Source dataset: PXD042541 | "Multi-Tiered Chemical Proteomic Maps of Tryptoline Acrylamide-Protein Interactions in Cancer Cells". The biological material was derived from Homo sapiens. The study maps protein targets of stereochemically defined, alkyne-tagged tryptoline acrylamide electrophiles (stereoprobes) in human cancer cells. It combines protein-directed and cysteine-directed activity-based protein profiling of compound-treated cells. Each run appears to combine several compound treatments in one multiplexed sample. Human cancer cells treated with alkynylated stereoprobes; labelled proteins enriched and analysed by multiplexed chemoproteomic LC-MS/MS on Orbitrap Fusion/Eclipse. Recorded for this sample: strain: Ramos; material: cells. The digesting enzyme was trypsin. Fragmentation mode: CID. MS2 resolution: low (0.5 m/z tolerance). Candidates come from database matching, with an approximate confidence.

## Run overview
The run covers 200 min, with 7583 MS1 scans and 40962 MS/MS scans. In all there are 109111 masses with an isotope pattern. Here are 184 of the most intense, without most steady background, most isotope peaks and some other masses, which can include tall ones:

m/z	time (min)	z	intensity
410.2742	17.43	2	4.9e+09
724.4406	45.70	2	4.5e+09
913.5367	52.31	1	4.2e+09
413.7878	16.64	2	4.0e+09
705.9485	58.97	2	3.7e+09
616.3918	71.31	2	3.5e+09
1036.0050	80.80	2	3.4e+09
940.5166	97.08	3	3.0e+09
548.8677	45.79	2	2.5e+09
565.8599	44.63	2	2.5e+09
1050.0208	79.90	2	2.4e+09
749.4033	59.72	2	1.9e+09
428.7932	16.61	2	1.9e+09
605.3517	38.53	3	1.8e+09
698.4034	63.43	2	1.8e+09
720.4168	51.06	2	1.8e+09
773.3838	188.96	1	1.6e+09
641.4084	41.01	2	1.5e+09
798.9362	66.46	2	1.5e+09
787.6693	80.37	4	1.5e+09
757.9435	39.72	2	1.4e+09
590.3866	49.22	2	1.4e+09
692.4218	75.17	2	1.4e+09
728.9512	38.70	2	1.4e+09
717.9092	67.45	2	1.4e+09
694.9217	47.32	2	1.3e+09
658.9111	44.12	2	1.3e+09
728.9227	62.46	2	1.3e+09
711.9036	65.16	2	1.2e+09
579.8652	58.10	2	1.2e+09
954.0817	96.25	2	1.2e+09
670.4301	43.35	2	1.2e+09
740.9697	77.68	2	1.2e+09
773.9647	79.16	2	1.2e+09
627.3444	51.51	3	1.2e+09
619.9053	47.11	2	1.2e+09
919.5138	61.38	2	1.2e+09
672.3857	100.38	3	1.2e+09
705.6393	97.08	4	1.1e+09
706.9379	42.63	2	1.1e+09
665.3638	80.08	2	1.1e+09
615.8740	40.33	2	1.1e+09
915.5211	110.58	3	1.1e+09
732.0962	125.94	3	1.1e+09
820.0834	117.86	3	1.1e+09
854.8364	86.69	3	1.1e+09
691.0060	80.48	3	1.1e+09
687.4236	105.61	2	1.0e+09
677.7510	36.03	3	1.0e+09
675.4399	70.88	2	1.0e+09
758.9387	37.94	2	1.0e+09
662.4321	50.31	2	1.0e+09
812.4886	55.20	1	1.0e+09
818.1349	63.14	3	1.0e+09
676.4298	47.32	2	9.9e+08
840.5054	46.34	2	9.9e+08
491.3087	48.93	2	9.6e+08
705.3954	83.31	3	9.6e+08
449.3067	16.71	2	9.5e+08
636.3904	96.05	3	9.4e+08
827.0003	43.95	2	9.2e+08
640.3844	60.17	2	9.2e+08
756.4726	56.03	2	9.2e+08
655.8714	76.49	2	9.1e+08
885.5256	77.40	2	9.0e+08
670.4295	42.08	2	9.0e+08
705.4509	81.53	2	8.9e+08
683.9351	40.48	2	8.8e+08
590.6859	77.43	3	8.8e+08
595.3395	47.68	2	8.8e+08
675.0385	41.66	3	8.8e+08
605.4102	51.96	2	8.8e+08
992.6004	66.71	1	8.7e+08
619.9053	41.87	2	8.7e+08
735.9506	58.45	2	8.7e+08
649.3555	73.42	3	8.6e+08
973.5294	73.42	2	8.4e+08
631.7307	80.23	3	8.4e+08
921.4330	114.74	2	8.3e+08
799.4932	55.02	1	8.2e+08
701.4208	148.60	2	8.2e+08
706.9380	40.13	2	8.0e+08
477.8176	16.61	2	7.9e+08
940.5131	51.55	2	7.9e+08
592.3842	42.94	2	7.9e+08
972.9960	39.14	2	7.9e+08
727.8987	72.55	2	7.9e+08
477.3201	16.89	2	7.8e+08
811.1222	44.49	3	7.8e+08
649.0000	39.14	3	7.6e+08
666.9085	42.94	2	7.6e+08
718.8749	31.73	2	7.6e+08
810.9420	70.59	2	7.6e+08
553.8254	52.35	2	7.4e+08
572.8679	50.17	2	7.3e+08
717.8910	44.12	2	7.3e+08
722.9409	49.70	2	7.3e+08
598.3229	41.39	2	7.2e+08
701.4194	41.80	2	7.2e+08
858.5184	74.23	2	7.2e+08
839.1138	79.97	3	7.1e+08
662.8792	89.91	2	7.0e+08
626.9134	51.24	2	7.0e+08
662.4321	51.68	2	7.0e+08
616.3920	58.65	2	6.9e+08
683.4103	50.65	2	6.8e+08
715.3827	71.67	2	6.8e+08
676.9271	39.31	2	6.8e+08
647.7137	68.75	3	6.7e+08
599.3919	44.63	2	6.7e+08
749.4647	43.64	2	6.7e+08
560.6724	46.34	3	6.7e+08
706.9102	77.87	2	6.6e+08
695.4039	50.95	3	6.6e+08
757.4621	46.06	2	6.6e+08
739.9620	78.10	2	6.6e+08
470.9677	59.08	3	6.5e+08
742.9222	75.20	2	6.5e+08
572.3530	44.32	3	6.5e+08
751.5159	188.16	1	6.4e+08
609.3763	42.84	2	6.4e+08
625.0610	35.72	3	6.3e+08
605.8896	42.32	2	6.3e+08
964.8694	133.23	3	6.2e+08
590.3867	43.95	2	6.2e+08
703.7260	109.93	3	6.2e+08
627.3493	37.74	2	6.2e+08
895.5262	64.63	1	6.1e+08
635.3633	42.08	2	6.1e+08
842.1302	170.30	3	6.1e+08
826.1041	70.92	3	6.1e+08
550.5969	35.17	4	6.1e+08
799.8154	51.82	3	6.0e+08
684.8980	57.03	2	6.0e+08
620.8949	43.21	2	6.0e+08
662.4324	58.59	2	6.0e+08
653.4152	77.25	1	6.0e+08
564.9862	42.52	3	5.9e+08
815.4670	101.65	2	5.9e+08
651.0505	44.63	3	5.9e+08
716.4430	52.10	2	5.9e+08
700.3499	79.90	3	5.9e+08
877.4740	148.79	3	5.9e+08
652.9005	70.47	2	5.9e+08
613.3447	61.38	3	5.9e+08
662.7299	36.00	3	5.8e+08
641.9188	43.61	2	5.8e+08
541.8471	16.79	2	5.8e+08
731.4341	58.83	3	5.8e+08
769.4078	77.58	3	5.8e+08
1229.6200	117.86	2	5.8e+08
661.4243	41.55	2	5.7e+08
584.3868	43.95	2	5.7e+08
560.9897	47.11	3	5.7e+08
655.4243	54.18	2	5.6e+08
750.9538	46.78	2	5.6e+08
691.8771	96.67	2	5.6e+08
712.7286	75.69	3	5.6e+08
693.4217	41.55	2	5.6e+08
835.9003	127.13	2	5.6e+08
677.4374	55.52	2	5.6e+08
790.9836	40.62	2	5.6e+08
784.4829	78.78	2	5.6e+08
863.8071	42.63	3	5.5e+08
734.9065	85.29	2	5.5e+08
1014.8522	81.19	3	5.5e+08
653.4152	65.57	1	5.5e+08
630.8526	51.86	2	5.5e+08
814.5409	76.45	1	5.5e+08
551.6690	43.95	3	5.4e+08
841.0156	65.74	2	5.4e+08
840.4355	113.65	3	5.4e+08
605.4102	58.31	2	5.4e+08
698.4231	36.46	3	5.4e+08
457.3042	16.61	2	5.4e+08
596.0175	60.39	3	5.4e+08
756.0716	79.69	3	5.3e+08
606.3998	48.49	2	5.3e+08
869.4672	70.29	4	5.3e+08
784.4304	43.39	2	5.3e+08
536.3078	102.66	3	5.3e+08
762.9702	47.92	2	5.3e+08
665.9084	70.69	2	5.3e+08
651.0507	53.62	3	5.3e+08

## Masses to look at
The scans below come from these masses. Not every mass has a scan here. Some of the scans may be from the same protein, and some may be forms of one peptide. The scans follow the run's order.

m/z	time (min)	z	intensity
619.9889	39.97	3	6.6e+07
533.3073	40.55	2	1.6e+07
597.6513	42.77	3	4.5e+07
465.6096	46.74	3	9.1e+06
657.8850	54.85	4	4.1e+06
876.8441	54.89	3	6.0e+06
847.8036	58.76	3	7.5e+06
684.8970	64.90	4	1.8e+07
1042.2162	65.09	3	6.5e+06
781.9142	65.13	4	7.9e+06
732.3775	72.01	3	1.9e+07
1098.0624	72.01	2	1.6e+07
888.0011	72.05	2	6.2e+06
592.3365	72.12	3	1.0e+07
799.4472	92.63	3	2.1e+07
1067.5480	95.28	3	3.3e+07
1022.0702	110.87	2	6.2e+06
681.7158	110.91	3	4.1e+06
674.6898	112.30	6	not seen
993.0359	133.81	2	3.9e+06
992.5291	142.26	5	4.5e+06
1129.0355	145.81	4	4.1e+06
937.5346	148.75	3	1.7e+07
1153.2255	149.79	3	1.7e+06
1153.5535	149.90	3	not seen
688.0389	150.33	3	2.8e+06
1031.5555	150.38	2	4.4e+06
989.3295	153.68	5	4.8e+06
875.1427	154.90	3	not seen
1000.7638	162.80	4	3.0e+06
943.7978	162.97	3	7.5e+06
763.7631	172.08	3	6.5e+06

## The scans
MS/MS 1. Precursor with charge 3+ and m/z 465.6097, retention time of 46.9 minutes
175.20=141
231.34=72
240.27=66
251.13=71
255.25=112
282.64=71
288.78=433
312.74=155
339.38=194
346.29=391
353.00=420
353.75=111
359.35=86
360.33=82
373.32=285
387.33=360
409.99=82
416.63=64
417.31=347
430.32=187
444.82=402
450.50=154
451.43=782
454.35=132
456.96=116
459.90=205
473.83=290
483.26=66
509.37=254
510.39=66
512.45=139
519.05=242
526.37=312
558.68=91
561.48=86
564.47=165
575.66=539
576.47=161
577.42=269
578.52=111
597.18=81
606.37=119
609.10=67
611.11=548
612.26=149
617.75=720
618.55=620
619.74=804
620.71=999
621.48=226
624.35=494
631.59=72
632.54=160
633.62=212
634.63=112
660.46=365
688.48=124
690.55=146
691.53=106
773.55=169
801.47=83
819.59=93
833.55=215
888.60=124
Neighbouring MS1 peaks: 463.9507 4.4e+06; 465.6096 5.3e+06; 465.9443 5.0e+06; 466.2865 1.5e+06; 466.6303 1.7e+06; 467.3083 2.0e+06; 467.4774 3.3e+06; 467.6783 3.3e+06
Likeliest peptide: (+304.21)-RDELFALAR
Reliability: near certain
Alternatives: n/a
Assignments: 175.20 is y(1) +R, 359.35 is y(3) +LA, 430.32 is y(4) +A, 577.42 is y(5) +F, 690.55 is y(6) +L, 819.59 is y(7) +E, 231.34 is b(1)++ +(+304.21)-R, 288.78 is b(2)++ +D, 483.26 is b(5)++ +ELF, 519.05 is b(6)++ +A, 575.66 is b(7)++ +L, 611.11 is b(8)++ +A, 459.90 is p-H2O+++, 578.52 is y(5) 13C

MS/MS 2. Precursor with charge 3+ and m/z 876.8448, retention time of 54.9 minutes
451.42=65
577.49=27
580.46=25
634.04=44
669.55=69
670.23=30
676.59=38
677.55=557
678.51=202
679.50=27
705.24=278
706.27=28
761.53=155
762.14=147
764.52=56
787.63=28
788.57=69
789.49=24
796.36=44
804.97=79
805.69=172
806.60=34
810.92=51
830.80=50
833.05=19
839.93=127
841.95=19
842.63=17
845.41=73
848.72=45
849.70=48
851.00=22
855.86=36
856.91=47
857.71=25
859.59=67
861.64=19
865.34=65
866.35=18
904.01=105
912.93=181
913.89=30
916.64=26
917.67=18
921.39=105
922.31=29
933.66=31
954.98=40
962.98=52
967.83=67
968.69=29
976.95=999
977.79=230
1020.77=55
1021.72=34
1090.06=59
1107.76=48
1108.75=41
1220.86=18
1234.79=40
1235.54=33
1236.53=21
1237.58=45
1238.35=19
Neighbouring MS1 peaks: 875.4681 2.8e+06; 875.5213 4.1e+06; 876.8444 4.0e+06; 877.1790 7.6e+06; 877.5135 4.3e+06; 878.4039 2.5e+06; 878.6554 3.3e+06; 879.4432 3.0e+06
Likeliest peptide: (+304.21)-AK(+304.21)SEELAALSSQQPEK(+304.21)
Reliability: near certain
Alternatives: n/a
Assignments: 451.42 is y(1) +K(+304.21), 580.46 is y(2) +E, 677.55 is y(3) +P, 805.69 is y(4) +Q, 933.66 is y(5) +Q, 1020.77 is y(6) +S, 1107.76 is y(7) +S, 1220.86 is y(8) +L, 705.24 is b(8)++, 761.53 is b(9)++ +L, 848.72 is b(11)++ +SS, 912.93 is b(12)++ +Q, 976.95 is b(13)++ +Q, 787.63 is y(4)-H2O, 916.64 is y(5)-NH3, 904.01 is b(12)-H2O++ or b(12)-NH3++, 678.51 is y(3) 13C, 806.60 is y(4) 13C, 917.67 is y(5)-NH3 13C, 1021.72 is y(6) 13C, 1108.75 is y(7) 13C

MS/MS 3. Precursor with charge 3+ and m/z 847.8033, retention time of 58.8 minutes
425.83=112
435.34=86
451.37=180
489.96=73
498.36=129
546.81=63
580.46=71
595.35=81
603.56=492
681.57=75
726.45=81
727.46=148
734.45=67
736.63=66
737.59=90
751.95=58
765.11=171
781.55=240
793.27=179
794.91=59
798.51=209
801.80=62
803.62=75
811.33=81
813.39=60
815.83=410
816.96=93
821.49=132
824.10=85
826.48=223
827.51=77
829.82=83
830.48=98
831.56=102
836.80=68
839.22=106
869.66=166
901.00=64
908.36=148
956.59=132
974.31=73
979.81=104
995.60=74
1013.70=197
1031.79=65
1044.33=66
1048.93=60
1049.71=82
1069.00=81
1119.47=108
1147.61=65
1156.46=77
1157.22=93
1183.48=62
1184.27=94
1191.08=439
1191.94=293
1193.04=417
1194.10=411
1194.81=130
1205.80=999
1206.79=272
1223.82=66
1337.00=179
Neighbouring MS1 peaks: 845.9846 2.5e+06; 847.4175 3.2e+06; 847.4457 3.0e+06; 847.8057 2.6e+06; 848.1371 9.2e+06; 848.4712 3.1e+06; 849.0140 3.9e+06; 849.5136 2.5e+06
Likeliest peptide: (+304.21)-TSSFAASGPLIPEENK(+304.21)ER
Reliability: near certain
Alternatives: n/a
Assignments: 736.63 is y(3) +K(+304.21)ER, 979.81 is y(5) +EN, 1205.80 is y(7) +PE, 765.11 is y(10)++ +PLI, 908.36 is y(14)++, 1069.00 is y(17)++ +SSF, 580.46 is b(3) +(+304.21)-TSS, 727.46 is b(4) +F, 798.51 is b(5) +A, 869.66 is b(6) +A, 956.59 is b(7) +S, 1013.70 is b(8) +G, 1223.82 is b(10) +PL, 1337.00 is b(11) +I, 1184.27 is b(17)++, 995.60 is b(8)-H2O, 603.56 is b(10)-H2O++ or y(7)++, 1206.79 is y(7) 13C

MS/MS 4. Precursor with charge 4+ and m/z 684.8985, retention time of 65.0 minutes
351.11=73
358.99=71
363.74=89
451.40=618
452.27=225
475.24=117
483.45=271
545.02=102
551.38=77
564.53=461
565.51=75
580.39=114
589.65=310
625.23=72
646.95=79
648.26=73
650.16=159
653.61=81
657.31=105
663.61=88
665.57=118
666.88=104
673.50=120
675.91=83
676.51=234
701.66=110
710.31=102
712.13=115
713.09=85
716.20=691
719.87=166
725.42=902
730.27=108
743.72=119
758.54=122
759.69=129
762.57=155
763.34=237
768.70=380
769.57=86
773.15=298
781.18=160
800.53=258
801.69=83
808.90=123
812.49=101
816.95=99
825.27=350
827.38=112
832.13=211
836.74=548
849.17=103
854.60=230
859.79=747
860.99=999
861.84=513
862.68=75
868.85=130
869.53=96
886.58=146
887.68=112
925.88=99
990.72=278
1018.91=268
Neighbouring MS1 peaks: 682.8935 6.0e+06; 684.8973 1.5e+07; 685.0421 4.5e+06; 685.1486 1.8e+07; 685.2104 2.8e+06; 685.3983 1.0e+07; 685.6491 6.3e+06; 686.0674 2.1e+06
Likeliest peptide: (+304.21)-DLK(+304.21)PDNMLISNEGHIK(+304.21)
Reliability: near certain
Alternatives: n/a
Assignments: 451.40 is y(1) +K(+304.21), 564.53 is y(2) +I, 701.66 is y(3) +H, 351.11 is y(3)++, 758.54 is y(4) +G, 545.02 is y(7)++ +SNE, 886.58 is y(13)++, 483.45 is b(3)++ +(+304.21)-DLK(+304.21), 589.65 is b(5)++ +PD, 712.13 is b(7)++ +NM, 768.70 is b(8)++ +L, 825.27 is b(9)++ +I, 868.85 is b(10)++ +S, 925.88 is b(11)++ +N, 1018.91 is b(13)++ +EG, 725.42 is b(14)+++ +H, 869.53 is y(5)-H2O, 452.27 is y(1) 13C, 565.51 is y(2) 13C

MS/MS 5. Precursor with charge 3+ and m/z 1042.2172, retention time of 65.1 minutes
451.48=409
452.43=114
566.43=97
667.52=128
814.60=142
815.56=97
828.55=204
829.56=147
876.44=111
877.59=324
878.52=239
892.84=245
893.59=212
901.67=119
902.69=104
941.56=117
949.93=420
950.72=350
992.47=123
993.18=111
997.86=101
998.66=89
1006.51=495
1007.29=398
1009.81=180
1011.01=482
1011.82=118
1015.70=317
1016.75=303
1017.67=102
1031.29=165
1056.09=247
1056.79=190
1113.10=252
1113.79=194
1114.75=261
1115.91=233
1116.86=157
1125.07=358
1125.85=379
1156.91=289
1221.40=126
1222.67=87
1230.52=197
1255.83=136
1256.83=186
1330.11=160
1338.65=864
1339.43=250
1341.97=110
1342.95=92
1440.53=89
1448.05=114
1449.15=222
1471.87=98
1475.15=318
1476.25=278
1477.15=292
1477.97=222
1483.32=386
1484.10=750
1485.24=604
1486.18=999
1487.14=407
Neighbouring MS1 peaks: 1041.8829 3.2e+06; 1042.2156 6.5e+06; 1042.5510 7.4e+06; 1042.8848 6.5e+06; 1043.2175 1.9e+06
Likeliest peptide: (+304.21)-SQQNDC(+57.02)ANK(+304.21)ENIVNSFTDK(+304.21)
Reliability: near certain
Alternatives: n/a
Assignments: 451.48 is y(1) +K(+304.21), 566.43 is y(2) +D, 667.52 is y(3) +T, 814.60 is y(4) +F, 901.67 is y(5) +S, 1015.70 is y(6) +N, 1114.75 is y(7) +V, 1341.97 is y(9) +NI, 1125.07 is y(14)++, 877.59 is b(5), 1222.67 is b(8) +C(+57.02)AN, 892.84 is b(10)++ +K(+304.21)E, 949.93 is b(11)++ +N, 1006.51 is b(12)++ +I, 452.43 is y(1) 13C, 1115.91 is y(7) 13C, 1342.95 is y(9) 13C

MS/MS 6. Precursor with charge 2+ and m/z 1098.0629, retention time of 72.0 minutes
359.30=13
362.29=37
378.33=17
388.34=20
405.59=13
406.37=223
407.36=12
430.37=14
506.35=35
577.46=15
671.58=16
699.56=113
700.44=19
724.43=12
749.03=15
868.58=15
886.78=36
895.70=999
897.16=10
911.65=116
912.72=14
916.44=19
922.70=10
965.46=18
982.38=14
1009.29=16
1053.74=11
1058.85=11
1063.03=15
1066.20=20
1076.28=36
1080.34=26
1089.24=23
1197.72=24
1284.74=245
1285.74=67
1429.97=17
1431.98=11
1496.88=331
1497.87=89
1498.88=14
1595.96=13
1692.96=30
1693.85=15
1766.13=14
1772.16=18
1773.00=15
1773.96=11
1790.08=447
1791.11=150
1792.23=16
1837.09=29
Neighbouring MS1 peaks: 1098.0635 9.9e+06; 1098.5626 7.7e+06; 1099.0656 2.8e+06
Likeliest peptide: (+304.21)-TPPVPDSGSANGSFFAPSR
Reliability: near certain
Alternatives: n/a
Assignments: 359.30 is y(3) +PSR, 430.37 is y(4) +A, 577.46 is y(5) +F, 868.58 is y(8) +GSF, 1197.72 is y(12), 1284.74 is y(13) +S, 1496.88 is y(15) +PD, 1692.96 is y(17) +PV, 1790.08 is y(18) +P, 895.70 is y(18)++, 406.37 is b(1) +(+304.21)-T, 699.56 is b(4) +PPV, 911.65 is b(6) +PD, 1837.09 is b(16), 886.78 is y(18)-H2O++, 1089.24 is p-H2O++, 407.36 is b(1) 13C, 700.44 is b(4) 13C, 912.72 is b(6) 13C, 1285.74 is y(13) 13C, 1497.87 is y(15) 13C, 1693.85 is y(17) 13C, 1791.11 is y(18) 13C

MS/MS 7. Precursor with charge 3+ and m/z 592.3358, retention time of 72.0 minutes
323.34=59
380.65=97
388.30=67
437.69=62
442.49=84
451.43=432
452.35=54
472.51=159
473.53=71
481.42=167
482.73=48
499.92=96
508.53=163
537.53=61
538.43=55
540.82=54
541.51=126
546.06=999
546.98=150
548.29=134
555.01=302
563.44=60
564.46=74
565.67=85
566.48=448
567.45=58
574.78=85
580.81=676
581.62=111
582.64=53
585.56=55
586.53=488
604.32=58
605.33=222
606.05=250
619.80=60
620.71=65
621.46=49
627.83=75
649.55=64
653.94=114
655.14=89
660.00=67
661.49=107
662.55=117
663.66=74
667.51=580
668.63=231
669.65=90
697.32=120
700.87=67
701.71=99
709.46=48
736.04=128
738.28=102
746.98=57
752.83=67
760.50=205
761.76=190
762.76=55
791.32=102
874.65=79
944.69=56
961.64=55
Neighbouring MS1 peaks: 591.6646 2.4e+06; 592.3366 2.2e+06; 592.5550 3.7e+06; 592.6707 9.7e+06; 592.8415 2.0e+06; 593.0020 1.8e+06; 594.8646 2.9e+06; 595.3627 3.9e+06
Against scan 5, this peptide measures about 1349.64 Da lighter. Recurring here: scan 5's y(1), y(2) and y(3).
Likeliest peptide: (+304.21)-ENIVNSFTDK(+304.21)
Reliability: near certain
Alternatives: n/a
Assignments: 451.43 is y(1) +K(+304.21), 566.48 is y(2) +D, 667.51 is y(3) +T, 508.53 is y(6)++ +NSF, 661.49 is b(3) +(+304.21)-ENI, 760.50 is b(4) +V, 874.65 is b(5) +N, 961.64 is b(6) +S, 481.42 is b(6)++, 555.01 is b(7)++ +F, 649.55 is y(3)-H2O, 472.51 is b(6)-H2O++, 546.06 is b(7)-H2O++, 653.94 is b(9)-H2O++, 586.53 is p-H2O+++, 452.35 is y(1) 13C, 567.45 is y(2) 13C, 668.63 is y(3) 13C

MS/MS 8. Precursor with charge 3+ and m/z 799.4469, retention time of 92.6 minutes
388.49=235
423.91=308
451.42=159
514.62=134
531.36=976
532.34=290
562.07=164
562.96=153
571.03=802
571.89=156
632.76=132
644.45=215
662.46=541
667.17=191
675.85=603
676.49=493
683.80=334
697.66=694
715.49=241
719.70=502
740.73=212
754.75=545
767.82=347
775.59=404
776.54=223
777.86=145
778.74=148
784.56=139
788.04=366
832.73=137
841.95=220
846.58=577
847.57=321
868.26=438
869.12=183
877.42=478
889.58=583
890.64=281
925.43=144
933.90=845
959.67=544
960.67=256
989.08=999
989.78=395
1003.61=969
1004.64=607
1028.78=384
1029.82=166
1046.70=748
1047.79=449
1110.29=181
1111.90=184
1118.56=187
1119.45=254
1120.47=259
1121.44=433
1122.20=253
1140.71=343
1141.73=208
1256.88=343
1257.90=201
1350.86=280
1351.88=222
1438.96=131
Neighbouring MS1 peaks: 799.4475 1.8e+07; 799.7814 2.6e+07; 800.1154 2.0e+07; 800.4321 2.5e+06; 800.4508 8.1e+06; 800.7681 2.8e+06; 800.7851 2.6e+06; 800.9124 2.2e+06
Likeliest peptide: (+304.21)-DLELALSPIHNSSALPTTGR
Reliability: near certain
Alternatives: n/a
Assignments: 531.36 is y(5), 644.45 is y(6) +L, 715.49 is y(7) +A, 889.58 is y(9) +SS, 1003.61 is y(10) +N, 1140.71 is y(11) +H, 571.03 is y(11)++, 1350.86 is y(13) +PI, 675.85 is y(13)++, 719.70 is y(14)++ +S, 868.26 is y(17)++ +LAL, 989.08 is y(19)++ +LE, 662.46 is b(3) +(+304.21)-DLE, 775.59 is b(4) +L, 388.49 is b(4)++, 846.58 is b(5) +A, 959.67 is b(6) +L, 1046.70 is b(7) +S, 1256.88 is b(9) +PI, 697.66 is b(10)++ +H, 754.75 is b(11)++ +N, 841.95 is b(13)++ +SS, 877.42 is b(14)++ +A, 933.90 is b(15)++ +L, 1111.90 is b(19)++, 784.56 is y(8)-H2O, 562.07 is y(11)-H2O++, 667.17 is y(13)-H2O++, 832.73 is b(13)-H2O++, 532.34 is y(5) 13C, 776.54 is b(4) 13C, 847.57 is b(5) 13C, 890.64 is y(9) 13C, 960.67 is b(6) 13C, 1004.64 is y(10) 13C, 1047.79 is b(7) 13C, 1141.73 is y(11) 13C, 1257.90 is b(9) 13C, 1351.88 is y(13) 13C

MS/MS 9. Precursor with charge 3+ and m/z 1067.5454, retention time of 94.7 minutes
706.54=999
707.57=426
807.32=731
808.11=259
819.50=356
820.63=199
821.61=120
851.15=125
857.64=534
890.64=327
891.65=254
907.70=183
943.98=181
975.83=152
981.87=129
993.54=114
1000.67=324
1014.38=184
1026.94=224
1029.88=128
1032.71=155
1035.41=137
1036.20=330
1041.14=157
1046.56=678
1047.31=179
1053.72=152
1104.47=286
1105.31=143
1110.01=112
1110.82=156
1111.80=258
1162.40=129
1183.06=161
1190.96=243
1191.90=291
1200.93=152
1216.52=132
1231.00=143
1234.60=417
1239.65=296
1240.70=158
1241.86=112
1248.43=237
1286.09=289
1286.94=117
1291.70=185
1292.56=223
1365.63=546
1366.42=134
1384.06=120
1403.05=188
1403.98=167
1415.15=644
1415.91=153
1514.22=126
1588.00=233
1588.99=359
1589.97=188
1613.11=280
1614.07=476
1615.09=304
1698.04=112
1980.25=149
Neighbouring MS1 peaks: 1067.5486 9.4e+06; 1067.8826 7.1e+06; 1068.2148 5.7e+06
Likeliest peptide: unassigned

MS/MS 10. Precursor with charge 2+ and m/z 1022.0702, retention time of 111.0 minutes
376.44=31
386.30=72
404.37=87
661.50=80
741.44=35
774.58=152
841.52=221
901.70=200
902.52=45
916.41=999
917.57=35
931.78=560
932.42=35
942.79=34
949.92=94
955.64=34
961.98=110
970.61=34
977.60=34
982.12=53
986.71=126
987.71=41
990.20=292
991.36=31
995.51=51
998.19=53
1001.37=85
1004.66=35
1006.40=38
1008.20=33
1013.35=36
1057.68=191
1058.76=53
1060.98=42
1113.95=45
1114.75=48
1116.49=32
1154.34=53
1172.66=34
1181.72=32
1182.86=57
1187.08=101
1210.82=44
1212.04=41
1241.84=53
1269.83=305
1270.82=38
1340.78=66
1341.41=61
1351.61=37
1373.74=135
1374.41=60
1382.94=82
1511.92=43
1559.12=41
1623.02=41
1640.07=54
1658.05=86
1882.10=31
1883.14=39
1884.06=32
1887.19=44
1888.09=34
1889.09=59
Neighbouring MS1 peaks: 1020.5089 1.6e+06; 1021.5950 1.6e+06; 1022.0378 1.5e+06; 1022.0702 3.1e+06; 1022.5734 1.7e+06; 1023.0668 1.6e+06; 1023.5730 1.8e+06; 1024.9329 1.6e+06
Likeliest peptide: (+304.21)-VQELPDSGALMLVPNR
Reliability: near certain
Alternatives: n/a
Assignments: 386.30 is y(3) +PNR, 970.61 is y(9), 1057.68 is y(10) +S, 1172.66 is y(11) +D, 1269.83 is y(12) +P, 1382.94 is y(13) +L, 1511.92 is y(14) +E, 404.37 is b(1) +(+304.21)-V, 661.50 is b(3) +QE, 774.58 is b(4) +L, 986.71 is b(6) +PD, 1658.05 is b(13), 1623.02 is y(15)-NH3, 376.44 is a(1), 1013.35 is p-H2O++, 987.71 is b(6) 13C, 1058.76 is y(10) 13C, 1270.82 is y(12) 13C

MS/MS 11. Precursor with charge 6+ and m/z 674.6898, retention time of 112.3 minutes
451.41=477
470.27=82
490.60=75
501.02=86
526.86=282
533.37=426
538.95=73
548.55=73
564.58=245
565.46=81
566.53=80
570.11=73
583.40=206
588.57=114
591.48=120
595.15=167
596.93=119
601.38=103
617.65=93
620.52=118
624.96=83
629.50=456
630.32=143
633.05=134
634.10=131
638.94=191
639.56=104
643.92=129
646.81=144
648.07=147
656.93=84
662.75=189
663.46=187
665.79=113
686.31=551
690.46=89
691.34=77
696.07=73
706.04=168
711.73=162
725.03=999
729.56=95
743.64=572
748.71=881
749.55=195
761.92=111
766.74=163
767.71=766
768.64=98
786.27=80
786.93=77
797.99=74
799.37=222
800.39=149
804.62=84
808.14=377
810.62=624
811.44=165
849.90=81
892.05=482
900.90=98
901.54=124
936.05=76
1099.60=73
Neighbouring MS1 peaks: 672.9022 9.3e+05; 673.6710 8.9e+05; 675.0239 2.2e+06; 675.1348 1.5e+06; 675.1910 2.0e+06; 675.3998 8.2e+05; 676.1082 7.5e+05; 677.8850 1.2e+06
Likeliest peptide: (+304.21)-SK(+304.21)DILVDLGHLEGADAGEEDLEQQFHYHLR
Reliability: near certain
Alternatives: n/a
Assignments: 629.50 is y(9)++, 743.64 is y(11)++ +DL, 808.14 is y(12)++ +E, 470.27 is b(3)++ +(+304.21)-SK(+304.21)D, 526.86 is b(4)++ +I, 583.40 is b(5)++ +L, 633.05 is b(6)++ +V, 690.46 is b(7)++ +D, 725.03 is b(15)+++, 767.71 is b(17)+++ +AG, 810.62 is b(18)+++ +E, 892.05 is b(20)+++ +ED, 748.71 is b(16)+++ or y(19)+++, 900.90 is y(14)++ or b(11)++

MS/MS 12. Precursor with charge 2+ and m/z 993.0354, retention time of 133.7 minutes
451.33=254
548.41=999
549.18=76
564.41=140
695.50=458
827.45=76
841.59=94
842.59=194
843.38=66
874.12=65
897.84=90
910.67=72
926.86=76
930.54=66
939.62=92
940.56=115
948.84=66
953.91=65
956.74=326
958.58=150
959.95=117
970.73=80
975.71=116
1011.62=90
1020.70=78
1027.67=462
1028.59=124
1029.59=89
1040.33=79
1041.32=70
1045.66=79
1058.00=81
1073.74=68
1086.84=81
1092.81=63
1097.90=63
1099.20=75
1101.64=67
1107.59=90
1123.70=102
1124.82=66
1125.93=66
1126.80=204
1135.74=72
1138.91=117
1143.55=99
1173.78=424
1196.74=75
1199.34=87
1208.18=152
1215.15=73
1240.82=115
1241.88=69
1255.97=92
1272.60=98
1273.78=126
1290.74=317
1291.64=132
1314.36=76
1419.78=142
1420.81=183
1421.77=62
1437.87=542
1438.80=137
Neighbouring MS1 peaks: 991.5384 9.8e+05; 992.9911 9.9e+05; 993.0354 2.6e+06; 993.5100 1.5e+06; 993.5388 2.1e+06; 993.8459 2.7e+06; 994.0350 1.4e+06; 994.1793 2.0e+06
Likeliest peptide: ITSEAEDLVANFFPK(+304.21)
Reliability: near certain
Alternatives: n/a
Assignments: 451.33 is y(1) +K(+304.21), 548.41 is y(2) +P, 695.50 is y(3) +F, 842.59 is y(4) +F, 956.74 is y(5) +N, 1027.67 is y(6) +A, 1126.80 is y(7) +V, 958.58 is b(9), 1143.55 is b(11) +AN, 1290.74 is b(12) +F, 1437.87 is b(13) +F, 939.62 is y(5)-NH3, 940.56 is b(9)-H2O, 1011.62 is b(10)-H2O, 1272.60 is b(12)-H2O, 1273.78 is b(12)-NH3, 1419.78 is b(13)-H2O, 1420.81 is b(13)-NH3, 930.54 is a(9), 1028.59 is y(6) 13C, 1291.64 is b(12) 13C, 1421.77 is b(13)-NH3 13C, 1438.80 is b(13) 13C

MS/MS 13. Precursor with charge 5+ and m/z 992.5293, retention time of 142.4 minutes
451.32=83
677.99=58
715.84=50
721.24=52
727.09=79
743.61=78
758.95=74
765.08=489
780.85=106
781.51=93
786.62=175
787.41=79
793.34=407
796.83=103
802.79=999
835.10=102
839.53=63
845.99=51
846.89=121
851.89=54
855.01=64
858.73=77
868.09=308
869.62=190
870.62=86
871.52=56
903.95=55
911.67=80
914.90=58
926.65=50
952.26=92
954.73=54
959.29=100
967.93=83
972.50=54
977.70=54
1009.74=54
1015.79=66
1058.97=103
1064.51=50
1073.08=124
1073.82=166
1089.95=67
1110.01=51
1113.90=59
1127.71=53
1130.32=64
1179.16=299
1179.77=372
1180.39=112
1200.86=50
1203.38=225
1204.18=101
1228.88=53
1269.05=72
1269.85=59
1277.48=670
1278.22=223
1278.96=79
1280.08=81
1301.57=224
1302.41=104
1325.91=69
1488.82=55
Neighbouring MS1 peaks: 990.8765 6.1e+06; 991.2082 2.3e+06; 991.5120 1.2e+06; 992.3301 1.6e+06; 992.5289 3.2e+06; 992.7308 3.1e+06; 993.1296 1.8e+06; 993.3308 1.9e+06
Likeliest peptide: (+304.21)-EPILNIHDLTQIHSDM(+15.99)NLPVPDPILLTNSHDGLDGPTYK(+304.21) with an M+1 precursor
Reliability: very likely
Alternatives: n/a
Assignments: 451.32 is y(1) +K(+304.21), 869.62 is y(5), 855.01 is y(13)++, 911.67 is y(14)++ +L, 967.93 is y(15)++ +L, 1073.08 is y(17)++ +PI, 1179.16 is y(19)++ +PD, 786.62 is y(19)+++, 1228.88 is y(20)++ +V, 1277.48 is y(21)++ +P, 1280.08 is y(32)+++, 846.89 is b(12)++, 1203.38 is b(18)++, 835.10 is b(19)+++ +P, 1301.57 is b(20)++ +V, 868.09 is b(20)+++, 870.62 is y(5) 13C

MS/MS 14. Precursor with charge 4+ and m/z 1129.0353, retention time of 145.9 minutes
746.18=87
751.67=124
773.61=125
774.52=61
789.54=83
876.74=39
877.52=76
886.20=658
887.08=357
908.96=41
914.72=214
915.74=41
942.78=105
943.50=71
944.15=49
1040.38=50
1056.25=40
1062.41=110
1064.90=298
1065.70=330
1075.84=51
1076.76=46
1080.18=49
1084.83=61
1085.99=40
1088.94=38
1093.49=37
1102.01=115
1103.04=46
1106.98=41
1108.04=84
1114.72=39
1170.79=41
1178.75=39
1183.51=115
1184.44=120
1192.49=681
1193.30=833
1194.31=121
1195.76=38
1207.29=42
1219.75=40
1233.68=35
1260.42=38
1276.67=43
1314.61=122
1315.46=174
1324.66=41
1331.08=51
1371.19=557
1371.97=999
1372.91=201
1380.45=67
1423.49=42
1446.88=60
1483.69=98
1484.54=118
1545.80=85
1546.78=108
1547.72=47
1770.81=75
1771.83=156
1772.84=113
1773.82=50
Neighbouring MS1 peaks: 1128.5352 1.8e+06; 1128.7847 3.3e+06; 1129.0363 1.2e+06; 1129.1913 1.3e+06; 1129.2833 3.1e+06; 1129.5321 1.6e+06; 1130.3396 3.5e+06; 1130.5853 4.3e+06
Likeliest peptide: no reliable match

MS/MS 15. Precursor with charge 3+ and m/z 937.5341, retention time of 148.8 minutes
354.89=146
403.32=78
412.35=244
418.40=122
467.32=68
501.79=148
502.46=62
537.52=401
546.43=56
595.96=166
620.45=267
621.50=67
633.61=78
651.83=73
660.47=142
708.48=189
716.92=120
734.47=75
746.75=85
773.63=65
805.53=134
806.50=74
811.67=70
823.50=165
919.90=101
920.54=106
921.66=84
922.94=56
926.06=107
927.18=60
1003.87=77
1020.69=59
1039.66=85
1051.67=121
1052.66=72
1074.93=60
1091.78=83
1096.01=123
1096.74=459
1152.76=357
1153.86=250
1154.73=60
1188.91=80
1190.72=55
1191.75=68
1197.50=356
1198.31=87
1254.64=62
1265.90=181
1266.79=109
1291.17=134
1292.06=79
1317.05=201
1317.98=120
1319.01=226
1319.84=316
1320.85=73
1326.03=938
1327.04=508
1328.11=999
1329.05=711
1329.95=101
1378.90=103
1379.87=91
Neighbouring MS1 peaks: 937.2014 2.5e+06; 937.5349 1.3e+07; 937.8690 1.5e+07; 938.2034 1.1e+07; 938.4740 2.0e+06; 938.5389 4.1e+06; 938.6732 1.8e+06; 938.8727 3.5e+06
Likeliest peptide: (+304.21)-LSDNAQSAVEILLTIDDTK(+304.21)R
Reliability: near certain
Alternatives: n/a
Assignments: 708.48 is y(3) +TK(+304.21)R, 354.89 is y(3)++, 823.50 is y(4) +D, 412.35 is y(4)++, 1051.67 is y(6) +ID, 1152.76 is y(7) +T, 1265.90 is y(8) +L, 633.61 is y(8)++, 1378.90 is y(9) +L, 746.75 is y(10)++ +I, 1003.87 is y(15)++, 1096.01 is y(17)++ +NA, 1197.50 is y(19)++ +SD, 418.40 is b(1) +(+304.21)-L, 620.45 is b(3) +SD, 734.47 is b(4) +N, 805.53 is b(5) +A, 467.32 is b(6)++ +Q, 1020.69 is b(7) +S, 1091.78 is b(8) +A, 1190.72 is b(9) +V, 595.96 is b(9)++, 1319.84 is b(10) +E, 660.47 is b(10)++, 716.92 is b(11)++ +I, 773.63 is b(12)++ +L, 1319.01 is b(19)++, 920.54 is y(5)-H2O, 621.50 is b(3) 13C, 806.50 is b(5) 13C, 1052.66 is y(6) 13C, 1266.79 is y(8) 13C, 1320.85 is b(10) 13C, 1379.87 is y(9) 13C

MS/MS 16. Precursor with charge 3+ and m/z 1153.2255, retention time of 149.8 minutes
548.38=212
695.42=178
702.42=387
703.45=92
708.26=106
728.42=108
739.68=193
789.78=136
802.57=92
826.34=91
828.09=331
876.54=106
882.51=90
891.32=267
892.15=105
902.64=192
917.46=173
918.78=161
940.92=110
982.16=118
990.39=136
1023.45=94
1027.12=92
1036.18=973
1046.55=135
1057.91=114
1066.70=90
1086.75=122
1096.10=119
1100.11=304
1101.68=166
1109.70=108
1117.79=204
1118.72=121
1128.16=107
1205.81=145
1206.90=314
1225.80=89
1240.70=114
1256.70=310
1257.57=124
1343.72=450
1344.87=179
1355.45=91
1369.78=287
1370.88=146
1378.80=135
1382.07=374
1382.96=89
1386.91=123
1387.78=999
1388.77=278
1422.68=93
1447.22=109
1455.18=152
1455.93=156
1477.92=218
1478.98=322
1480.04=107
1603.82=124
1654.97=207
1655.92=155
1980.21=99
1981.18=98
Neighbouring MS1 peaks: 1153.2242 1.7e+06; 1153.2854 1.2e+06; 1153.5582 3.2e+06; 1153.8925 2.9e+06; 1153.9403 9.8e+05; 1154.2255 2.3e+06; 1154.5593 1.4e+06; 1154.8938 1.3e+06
Likeliest peptide: (+304.21)-NISMNSDSSFPGISIMESPLESQPLDSDR
Reliability: very likely
Alternatives: n/a
Assignments: 702.42 is y(6), 917.46 is y(8) +SQ, 1046.55 is y(9) +E, 1256.70 is y(11) +PL, 1343.72 is y(12) +S, 1603.82 is y(14) +ME, 802.57 is y(14)++, 902.64 is y(16)++ +SI, 1036.18 is y(19)++ +PGI, 1109.70 is y(20)++ +F, 1066.70 is b(7), 1240.70 is b(9) +SS, 1387.78 is b(10) +F, 1654.97 is b(13) +PGI, 828.09 is b(13)++, 1101.68 is b(18)++, 1206.90 is b(20)++ +PL, 1378.80 is b(23)++ +ESQ, 1027.12 is y(19)-H2O++, 1369.78 is b(23)-H2O++ or b(10)-H2O, 703.45 is y(6) 13C, 1257.57 is y(11) 13C, 1344.87 is y(12) 13C, 1388.77 is b(10) 13C, 1655.92 is b(13) 13C

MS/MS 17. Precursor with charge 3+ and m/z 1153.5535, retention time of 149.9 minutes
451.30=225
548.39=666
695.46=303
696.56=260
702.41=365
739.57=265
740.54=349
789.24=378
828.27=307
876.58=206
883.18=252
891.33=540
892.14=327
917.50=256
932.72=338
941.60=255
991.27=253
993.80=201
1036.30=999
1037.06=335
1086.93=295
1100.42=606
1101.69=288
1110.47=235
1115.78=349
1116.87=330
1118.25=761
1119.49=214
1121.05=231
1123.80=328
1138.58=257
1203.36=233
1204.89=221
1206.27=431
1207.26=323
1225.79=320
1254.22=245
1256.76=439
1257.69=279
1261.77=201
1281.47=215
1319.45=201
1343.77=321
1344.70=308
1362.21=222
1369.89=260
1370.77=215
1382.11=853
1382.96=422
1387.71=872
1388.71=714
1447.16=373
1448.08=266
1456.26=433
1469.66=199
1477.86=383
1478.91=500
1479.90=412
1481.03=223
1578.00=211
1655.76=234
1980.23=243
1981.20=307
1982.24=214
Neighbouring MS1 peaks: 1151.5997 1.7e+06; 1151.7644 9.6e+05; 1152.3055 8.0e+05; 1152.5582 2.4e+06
Likeliest peptide: (+304.21)-N(+0.98)ISMNSDSSFPGISIMESPLESQPLDSDR
Reliability: toss-up
Alternatives: (+304.21)-NISMN(+0.98)SDSSFPGISIMESPLESQPLDSDR (long shot)
Assignments (best match): 702.41 is y(6), 917.50 is y(8) +SQ, 1256.76 is y(11) +PLE, 1343.77 is y(12) +S, 1036.30 is y(19)++, 1254.22 is y(23)++, 1655.76 is b(13), 993.80 is b(16)++ +SIM, 1257.69 is y(11) 13C, 1344.70 is y(12) 13C

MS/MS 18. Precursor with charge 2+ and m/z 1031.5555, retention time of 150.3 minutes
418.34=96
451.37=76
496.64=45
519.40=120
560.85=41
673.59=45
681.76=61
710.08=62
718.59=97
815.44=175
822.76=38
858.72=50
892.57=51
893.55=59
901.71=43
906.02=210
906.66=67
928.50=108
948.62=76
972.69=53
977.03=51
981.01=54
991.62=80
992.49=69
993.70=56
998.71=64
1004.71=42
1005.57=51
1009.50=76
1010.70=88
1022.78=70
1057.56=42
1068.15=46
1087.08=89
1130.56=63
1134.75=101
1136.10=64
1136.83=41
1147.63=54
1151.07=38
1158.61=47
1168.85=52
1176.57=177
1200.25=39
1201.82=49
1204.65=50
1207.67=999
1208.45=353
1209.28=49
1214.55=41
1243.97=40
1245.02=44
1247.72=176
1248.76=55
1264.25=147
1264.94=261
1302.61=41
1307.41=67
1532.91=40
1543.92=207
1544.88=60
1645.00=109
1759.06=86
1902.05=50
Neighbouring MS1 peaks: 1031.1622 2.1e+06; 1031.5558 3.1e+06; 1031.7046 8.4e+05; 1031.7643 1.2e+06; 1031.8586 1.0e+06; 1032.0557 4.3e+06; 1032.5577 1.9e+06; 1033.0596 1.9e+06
Likeliest peptide: (+304.21)-LTPQNFELPWLDER
Reliability: near certain
Alternatives: n/a
Assignments: 718.59 is y(5), 815.44 is y(6) +P, 928.50 is y(7) +L, 1057.56 is y(8) +E, 1204.65 is y(9) +F, 1543.92 is y(12) +PQN, 1645.00 is y(13) +T, 418.34 is b(1) +(+304.21)-L, 519.40 is b(2) +T, 858.72 is b(5) +PQN, 1005.57 is b(6) +F, 1134.75 is b(7) +E, 1247.72 is b(8) +L, 1759.06 is b(12), 1022.78 is p-H2O++, 1248.76 is b(8) 13C, 1544.88 is y(12) 13C

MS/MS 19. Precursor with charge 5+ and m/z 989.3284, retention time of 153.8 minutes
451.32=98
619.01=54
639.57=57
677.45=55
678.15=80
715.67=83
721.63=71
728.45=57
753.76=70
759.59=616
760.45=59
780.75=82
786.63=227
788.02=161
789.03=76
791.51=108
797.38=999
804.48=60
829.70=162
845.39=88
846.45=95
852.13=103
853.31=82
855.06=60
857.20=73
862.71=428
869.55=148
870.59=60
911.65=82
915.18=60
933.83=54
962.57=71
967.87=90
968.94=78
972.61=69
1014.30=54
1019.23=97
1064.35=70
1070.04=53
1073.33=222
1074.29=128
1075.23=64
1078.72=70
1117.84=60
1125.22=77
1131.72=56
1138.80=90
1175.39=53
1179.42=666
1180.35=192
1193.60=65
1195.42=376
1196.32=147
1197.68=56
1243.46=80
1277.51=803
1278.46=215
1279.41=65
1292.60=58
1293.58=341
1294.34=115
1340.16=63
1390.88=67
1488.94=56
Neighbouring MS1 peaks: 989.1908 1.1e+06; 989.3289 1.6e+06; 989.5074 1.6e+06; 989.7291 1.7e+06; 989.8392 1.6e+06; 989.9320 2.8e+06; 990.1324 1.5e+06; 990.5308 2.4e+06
Likeliest peptide: (+304.21)-EPILNIHDLTQIHSDMN(+0.98)LPVPDPILLTNSHDGLDGPTYK(+304.21)
Reliability: long shot
Alternatives: (+304.21)-EPILNIHDLTQIHSDMNLPVPDPILLTNSHDGLDGPTYK(+304.21) with an M+1 precursor (long shot); (+304.21)-EPILN(+0.98)IHDLTQIHSDMNLPVPDPILLTNSHDGLDGPTYK(+304.21) (long shot); (+304.21)-EPILNIHDLTQIHSDMNLPVPDPILLTN(+0.98)SHDGLDGPTYK(+304.21) (long shot)
Assignments (best match): 451.32 is y(1) +K(+304.21), 715.67 is y(3) +TY, 869.55 is y(5) +GP, 804.48 is y(12)++, 855.06 is y(13)++ +T, 911.65 is y(14)++ +L, 1179.42 is y(19)++, 786.63 is y(19)+++, 1277.51 is y(21)++ +PV, 852.13 is y(21)+++, 619.01 is b(8)++, 915.18 is b(13)++, 1195.42 is b(18)++, 1293.58 is b(20)++ +PV, 862.71 is b(20)+++, 870.59 is y(5) 13C

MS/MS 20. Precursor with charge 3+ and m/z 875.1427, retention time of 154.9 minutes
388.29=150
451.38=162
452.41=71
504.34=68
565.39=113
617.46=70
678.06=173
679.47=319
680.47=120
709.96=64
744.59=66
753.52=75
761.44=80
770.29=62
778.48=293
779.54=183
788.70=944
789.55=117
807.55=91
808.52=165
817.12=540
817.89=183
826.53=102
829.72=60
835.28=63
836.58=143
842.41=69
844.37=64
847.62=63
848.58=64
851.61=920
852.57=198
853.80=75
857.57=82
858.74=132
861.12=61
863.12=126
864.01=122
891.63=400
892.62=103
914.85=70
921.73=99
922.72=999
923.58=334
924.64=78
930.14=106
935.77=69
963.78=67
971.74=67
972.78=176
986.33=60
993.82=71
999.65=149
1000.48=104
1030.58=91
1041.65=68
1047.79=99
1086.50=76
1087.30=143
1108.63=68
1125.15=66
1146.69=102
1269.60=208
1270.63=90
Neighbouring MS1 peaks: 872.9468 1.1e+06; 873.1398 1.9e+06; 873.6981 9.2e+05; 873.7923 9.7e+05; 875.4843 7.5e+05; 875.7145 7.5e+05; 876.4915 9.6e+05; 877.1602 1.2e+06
Likeliest peptide: (+304.21)-DGVFLYFEDN(+0.98)AGVIVNNK(+304.21)
Reliability: toss-up
Alternatives: (+304.21)-DGVFLYFEDNAGVIVNNK(+304.21) with an M+1 precursor (long shot)
Assignments (best match): 451.38 is y(1) +K(+304.21), 565.39 is y(2) +N, 679.47 is y(3) +N, 778.48 is y(4) +V, 891.63 is y(5) +I, 1047.79 is y(7) +GV, 617.46 is y(9)++ +N(+0.98)A, 836.58 is b(5), 999.65 is b(6) +Y, 1146.69 is b(7) +F, 753.52 is b(10)++ +EDN(+0.98), 788.70 is b(11)++ +A, 817.12 is b(12)++ +G, 1087.30 is b(17)++, 761.44 is y(4)-NH3, 744.59 is b(10)-H2O++, 808.52 is a(5) or b(12)-H2O++, 680.47 is y(3) 13C, 779.54 is y(4) 13C, 892.62 is y(5) 13C, 1000.48 is b(6) 13C

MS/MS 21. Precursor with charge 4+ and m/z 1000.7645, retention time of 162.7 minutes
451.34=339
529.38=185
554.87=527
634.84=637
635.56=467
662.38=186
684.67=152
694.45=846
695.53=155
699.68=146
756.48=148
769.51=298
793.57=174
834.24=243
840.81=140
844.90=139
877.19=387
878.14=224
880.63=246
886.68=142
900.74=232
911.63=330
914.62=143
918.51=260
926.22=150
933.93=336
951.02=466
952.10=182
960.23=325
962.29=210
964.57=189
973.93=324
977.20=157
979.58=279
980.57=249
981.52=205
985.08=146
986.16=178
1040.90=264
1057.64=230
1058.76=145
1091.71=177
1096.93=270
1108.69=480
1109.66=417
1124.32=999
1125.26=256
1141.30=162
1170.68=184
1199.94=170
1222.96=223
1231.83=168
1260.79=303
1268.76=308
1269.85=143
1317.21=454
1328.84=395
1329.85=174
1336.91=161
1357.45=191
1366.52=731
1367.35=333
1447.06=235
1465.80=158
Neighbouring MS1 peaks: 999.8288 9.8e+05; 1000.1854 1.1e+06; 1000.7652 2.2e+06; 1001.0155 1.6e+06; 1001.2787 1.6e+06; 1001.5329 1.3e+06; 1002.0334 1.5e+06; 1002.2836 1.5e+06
Likeliest peptide: (+304.21)-NQDPANILSAC(+57.02)LSETSQLSQGLVC(+57.02)PMSVDQK(+304.21) with an M+1 precursor
Reliability: likely
Alternatives: (+304.21)-NQDPANILSAC(+57.02)LSETSQLSQ(+0.98)GLVC(+57.02)PMSVDQK(+304.21) (long shot)
Assignments (best match): 451.34 is y(1) +K(+304.21), 694.45 is y(3) +DQ, 793.57 is y(4) +V, 880.63 is y(5) +S, 1108.69 is y(7) +PM, 554.87 is y(7)++, 1268.76 is y(8) +C(+57.02), 634.84 is y(8)++, 684.67 is y(9)++ +V, 769.51 is y(11)++ +GL, 877.19 is y(13)++ +SQ, 1199.94 is y(19)++, 662.38 is b(3) +(+304.21)-NQD, 1057.64 is b(7), 1170.68 is b(8) +L, 1328.84 is b(10) +SA, 960.23 is b(15)++, 1124.32 is b(18)++ +SQL, 1231.83 is b(20)++ +SQ, 1366.52 is b(23)++ +GLV, 951.02 is b(15)-H2O++, 1357.45 is b(23)-H2O++, 529.38 is b(2)-H2O or b(7)++, 1091.71 is y(17)++ or y(7)-NH3, 695.53 is y(3) 13C, 1058.76 is b(7) 13C, 1109.66 is y(7) 13C, 1269.85 is y(8) 13C, 1329.85 is b(10) 13C

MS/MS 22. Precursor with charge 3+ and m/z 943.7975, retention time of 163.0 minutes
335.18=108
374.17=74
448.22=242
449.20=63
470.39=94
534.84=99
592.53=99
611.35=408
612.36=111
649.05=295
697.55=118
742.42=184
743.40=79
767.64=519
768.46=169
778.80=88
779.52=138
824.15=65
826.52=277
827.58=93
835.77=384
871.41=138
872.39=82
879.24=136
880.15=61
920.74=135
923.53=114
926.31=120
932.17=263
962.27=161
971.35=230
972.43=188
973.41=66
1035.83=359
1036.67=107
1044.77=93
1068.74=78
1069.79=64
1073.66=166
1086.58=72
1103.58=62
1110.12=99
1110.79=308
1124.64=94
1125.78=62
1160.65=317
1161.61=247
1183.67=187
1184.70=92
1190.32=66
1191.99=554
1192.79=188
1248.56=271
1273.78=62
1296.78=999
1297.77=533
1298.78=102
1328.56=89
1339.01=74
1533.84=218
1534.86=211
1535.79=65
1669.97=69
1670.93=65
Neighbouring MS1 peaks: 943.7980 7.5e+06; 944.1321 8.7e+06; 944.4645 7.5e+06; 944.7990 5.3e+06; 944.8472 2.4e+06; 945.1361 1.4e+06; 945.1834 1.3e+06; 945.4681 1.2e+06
Likeliest peptide: (+304.21)-AFSSEIEDLPYLSTTEMYLC(+57.02)R
Reliability: near certain
Alternatives: n/a
Assignments: 335.18 is y(2) +C(+57.02)R, 448.22 is y(3) +L, 611.35 is y(4) +Y, 742.42 is y(5) +M, 871.41 is y(6) +E, 1073.66 is y(8) +TT, 1160.65 is y(9) +S, 1273.78 is y(10) +L, 1533.84 is y(12) +PY, 767.64 is y(12)++, 824.15 is y(13)++ +L, 1110.79 is y(18)++, 826.52 is b(5), 470.39 is b(6)++ +I, 1068.74 is b(7) +E, 534.84 is b(7)++, 1183.67 is b(8) +D, 1296.78 is b(9) +L, 649.05 is b(9)++, 778.80 is b(11)++ +PY, 1669.97 is b(12) +L, 835.77 is b(12)++, 879.24 is b(13)++ +S, 1044.77 is b(16)++ +TTE, 1110.12 is b(17)++ +M, 1191.99 is b(18)++ +Y, 1248.56 is b(19)++ +L, 1328.56 is b(20)++ +C(+57.02), 920.74 is b(14)-H2O++, 971.35 is b(15)-H2O++, 1035.83 is b(16)-H2O++, 592.53 is b(3)-H2O or b(8)++, 697.55 is b(4) or b(10)++, 449.20 is y(3) 13C, 612.36 is y(4) 13C, 743.40 is y(5) 13C, 827.58 is b(5) 13C, 872.39 is y(6) 13C, 1069.79 is b(7) 13C, 1161.61 is y(9) 13C, 1184.70 is b(8) 13C, 1297.77 is b(9) 13C, 1534.86 is y(12) 13C, 1670.93 is b(12) 13C

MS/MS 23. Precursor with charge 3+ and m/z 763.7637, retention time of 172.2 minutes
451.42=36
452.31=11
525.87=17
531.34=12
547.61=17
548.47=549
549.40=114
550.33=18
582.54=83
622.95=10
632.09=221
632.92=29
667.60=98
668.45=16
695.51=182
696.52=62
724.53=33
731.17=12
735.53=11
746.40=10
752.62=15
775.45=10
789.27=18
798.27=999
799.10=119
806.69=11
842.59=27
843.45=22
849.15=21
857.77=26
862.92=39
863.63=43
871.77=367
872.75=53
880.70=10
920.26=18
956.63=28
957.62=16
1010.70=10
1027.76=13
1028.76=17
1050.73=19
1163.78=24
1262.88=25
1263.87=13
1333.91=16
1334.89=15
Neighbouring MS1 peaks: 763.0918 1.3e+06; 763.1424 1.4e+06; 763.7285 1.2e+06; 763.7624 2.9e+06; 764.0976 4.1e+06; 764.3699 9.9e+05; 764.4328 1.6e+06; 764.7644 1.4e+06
Compared with scan 12, the neutral mass is about 304.21 Da heavier. Recurring here: scan 12's y(1), y(2), y(3) and y(5). Shifted by that mass: that scan's b(9) to 1262.88.
Likeliest peptide: (+304.21)-ITSEAEDLVANFFPK(+304.21)
Reliability: near certain
Alternatives: n/a
Assignments: 451.42 is y(1) +K(+304.21), 548.47 is y(2) +P, 695.51 is y(3) +F, 956.63 is y(5) +NF, 1163.78 is b(8), 582.54 is b(8)++, 1262.88 is b(9) +V, 632.09 is b(9)++, 667.60 is b(10)++ +A, 724.53 is b(11)++ +N, 798.27 is b(12)++ +F, 871.77 is b(13)++ +F, 452.31 is y(1) 13C, 549.40 is y(2) 13C, 696.52 is y(3) 13C, 957.62 is y(5) 13C, 1263.87 is b(9) 13C

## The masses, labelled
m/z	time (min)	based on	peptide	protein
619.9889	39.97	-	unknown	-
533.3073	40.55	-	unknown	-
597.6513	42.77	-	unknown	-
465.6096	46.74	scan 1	(+304.21)-RDELFALAR	NAB1
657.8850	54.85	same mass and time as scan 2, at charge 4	(+304.21)-AK(+304.21)SEELAALSSQQPEK(+304.21)	NAB1
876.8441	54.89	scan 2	(+304.21)-AK(+304.21)SEELAALSSQQPEK(+304.21)	NAB1
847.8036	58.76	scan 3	(+304.21)-TSSFAASGPLIPEENK(+304.21)ER	AP4B1
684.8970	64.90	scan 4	(+304.21)-DLK(+304.21)PDNMLISNEGHIK(+304.21)	MASTL
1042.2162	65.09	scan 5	(+304.21)-SQQNDC(+57.02)ANK(+304.21)ENIVNSFTDK(+304.21)	MASTL
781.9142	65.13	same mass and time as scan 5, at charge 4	(+304.21)-SQQNDC(+57.02)ANK(+304.21)ENIVNSFTDK(+304.21)	MASTL
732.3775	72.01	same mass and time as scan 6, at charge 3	(+304.21)-TPPVPDSGSANGSFFAPSR	MID1IP1
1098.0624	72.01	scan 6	(+304.21)-TPPVPDSGSANGSFFAPSR	MID1IP1
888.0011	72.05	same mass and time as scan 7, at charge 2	(+304.21)-ENIVNSFTDK(+304.21)	MASTL
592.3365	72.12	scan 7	(+304.21)-ENIVNSFTDK(+304.21)	MASTL
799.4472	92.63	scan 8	(+304.21)-DLELALSPIHNSSALPTTGR	MASTL
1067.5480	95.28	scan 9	unknown	-
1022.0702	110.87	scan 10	(+304.21)-VQELPDSGALMLVPNR	AP4B1
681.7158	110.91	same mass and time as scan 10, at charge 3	(+304.21)-VQELPDSGALMLVPNR	AP4B1
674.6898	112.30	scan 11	(+304.21)-SK(+304.21)DILVDLGHLEGADAGEEDLEQQFHYHLR	MID1IP1
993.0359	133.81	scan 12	ITSEAEDLVANFFPK(+304.21)	PSME3
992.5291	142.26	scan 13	(+304.21)-EPILNIHDLTQIHSDM(+15.99)NLPVPDPILLTNSHDGLDGPTYK(+304.21) with an M+1 precursor	PSME3
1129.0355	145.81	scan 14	unknown	-
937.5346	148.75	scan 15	(+304.21)-LSDNAQSAVEILLTIDDTK(+304.21)R	MASTL
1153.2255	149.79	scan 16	(+304.21)-NISMNSDSSFPGISIMESPLESQPLDSDR	MASTL
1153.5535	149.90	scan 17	(+304.21)-N(+0.98)ISMNSDSSFPGISIMESPLESQPLDSDR (site uncertain)	MASTL
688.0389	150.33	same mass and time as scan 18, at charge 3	(+304.21)-LTPQNFELPWLDER	MSL1
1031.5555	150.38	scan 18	(+304.21)-LTPQNFELPWLDER	MSL1
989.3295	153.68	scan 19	(+304.21)-EPILNIHDLTQIHSDMN(+0.98)LPVPDPILLTNSHDGLDGPTYK(+304.21) (only a guess)	PSME3, if the peptide is right
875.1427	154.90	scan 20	(+304.21)-DGVFLYFEDN(+0.98)AGVIVNNK(+304.21) (uncertain)	RPL23
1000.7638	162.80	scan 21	(+304.21)-NQDPANILSAC(+57.02)LSETSQLSQGLVC(+57.02)PMSVDQK(+304.21) with an M+1 precursor (uncertain)	MASTL
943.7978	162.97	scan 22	(+304.21)-AFSSEIEDLPYLSTTEMYLC(+57.02)R	MSL1
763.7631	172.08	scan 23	(+304.21)-ITSEAEDLVANFFPK(+304.21)	PSME3

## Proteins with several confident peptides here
- Scans 1 and 2: 2 peptides of NGFI-A-binding protein 1 (NAB1, Q13506). These scans cover residues 294-302 and 354-369 of its 487 residues.
- Scans 3 and 10: 2 peptides of AP-4 complex subunit beta-1 (AP4B1, Q9Y6B7). These scans cover residues 591-624 of its 739 residues.
- Scans 4, 5, 7, 8, 15, 16, 17 and 21: 7 peptides of Serine/threonine-protein kinase greatwall (MASTL, Q96GX5). These scans cover residues 156-171, 228-258, 364-383, 498-516, 564-592 and 804-823 of its 879 residues.
- Scans 6 and 11: 2 peptides of Mid1-interacting protein 1 (MID1IP1, Q9NPA3). These scans cover residues 67-85 and 123-152 of its 183 residues.
- Scans 12, 13 and 23: 2 peptides of Proteasome activator complex subunit 3 (PSME3, P61289). These scans cover residues 22-36 and 47-85 of its 254 residues. Scan 19 may belong here too.
- Scans 18 and 22: 2 peptides of Male-specific lethal 1 homolog (MSL1, Q68DK7). These scans cover residues 415-435 and 582-595 of its 614 residues.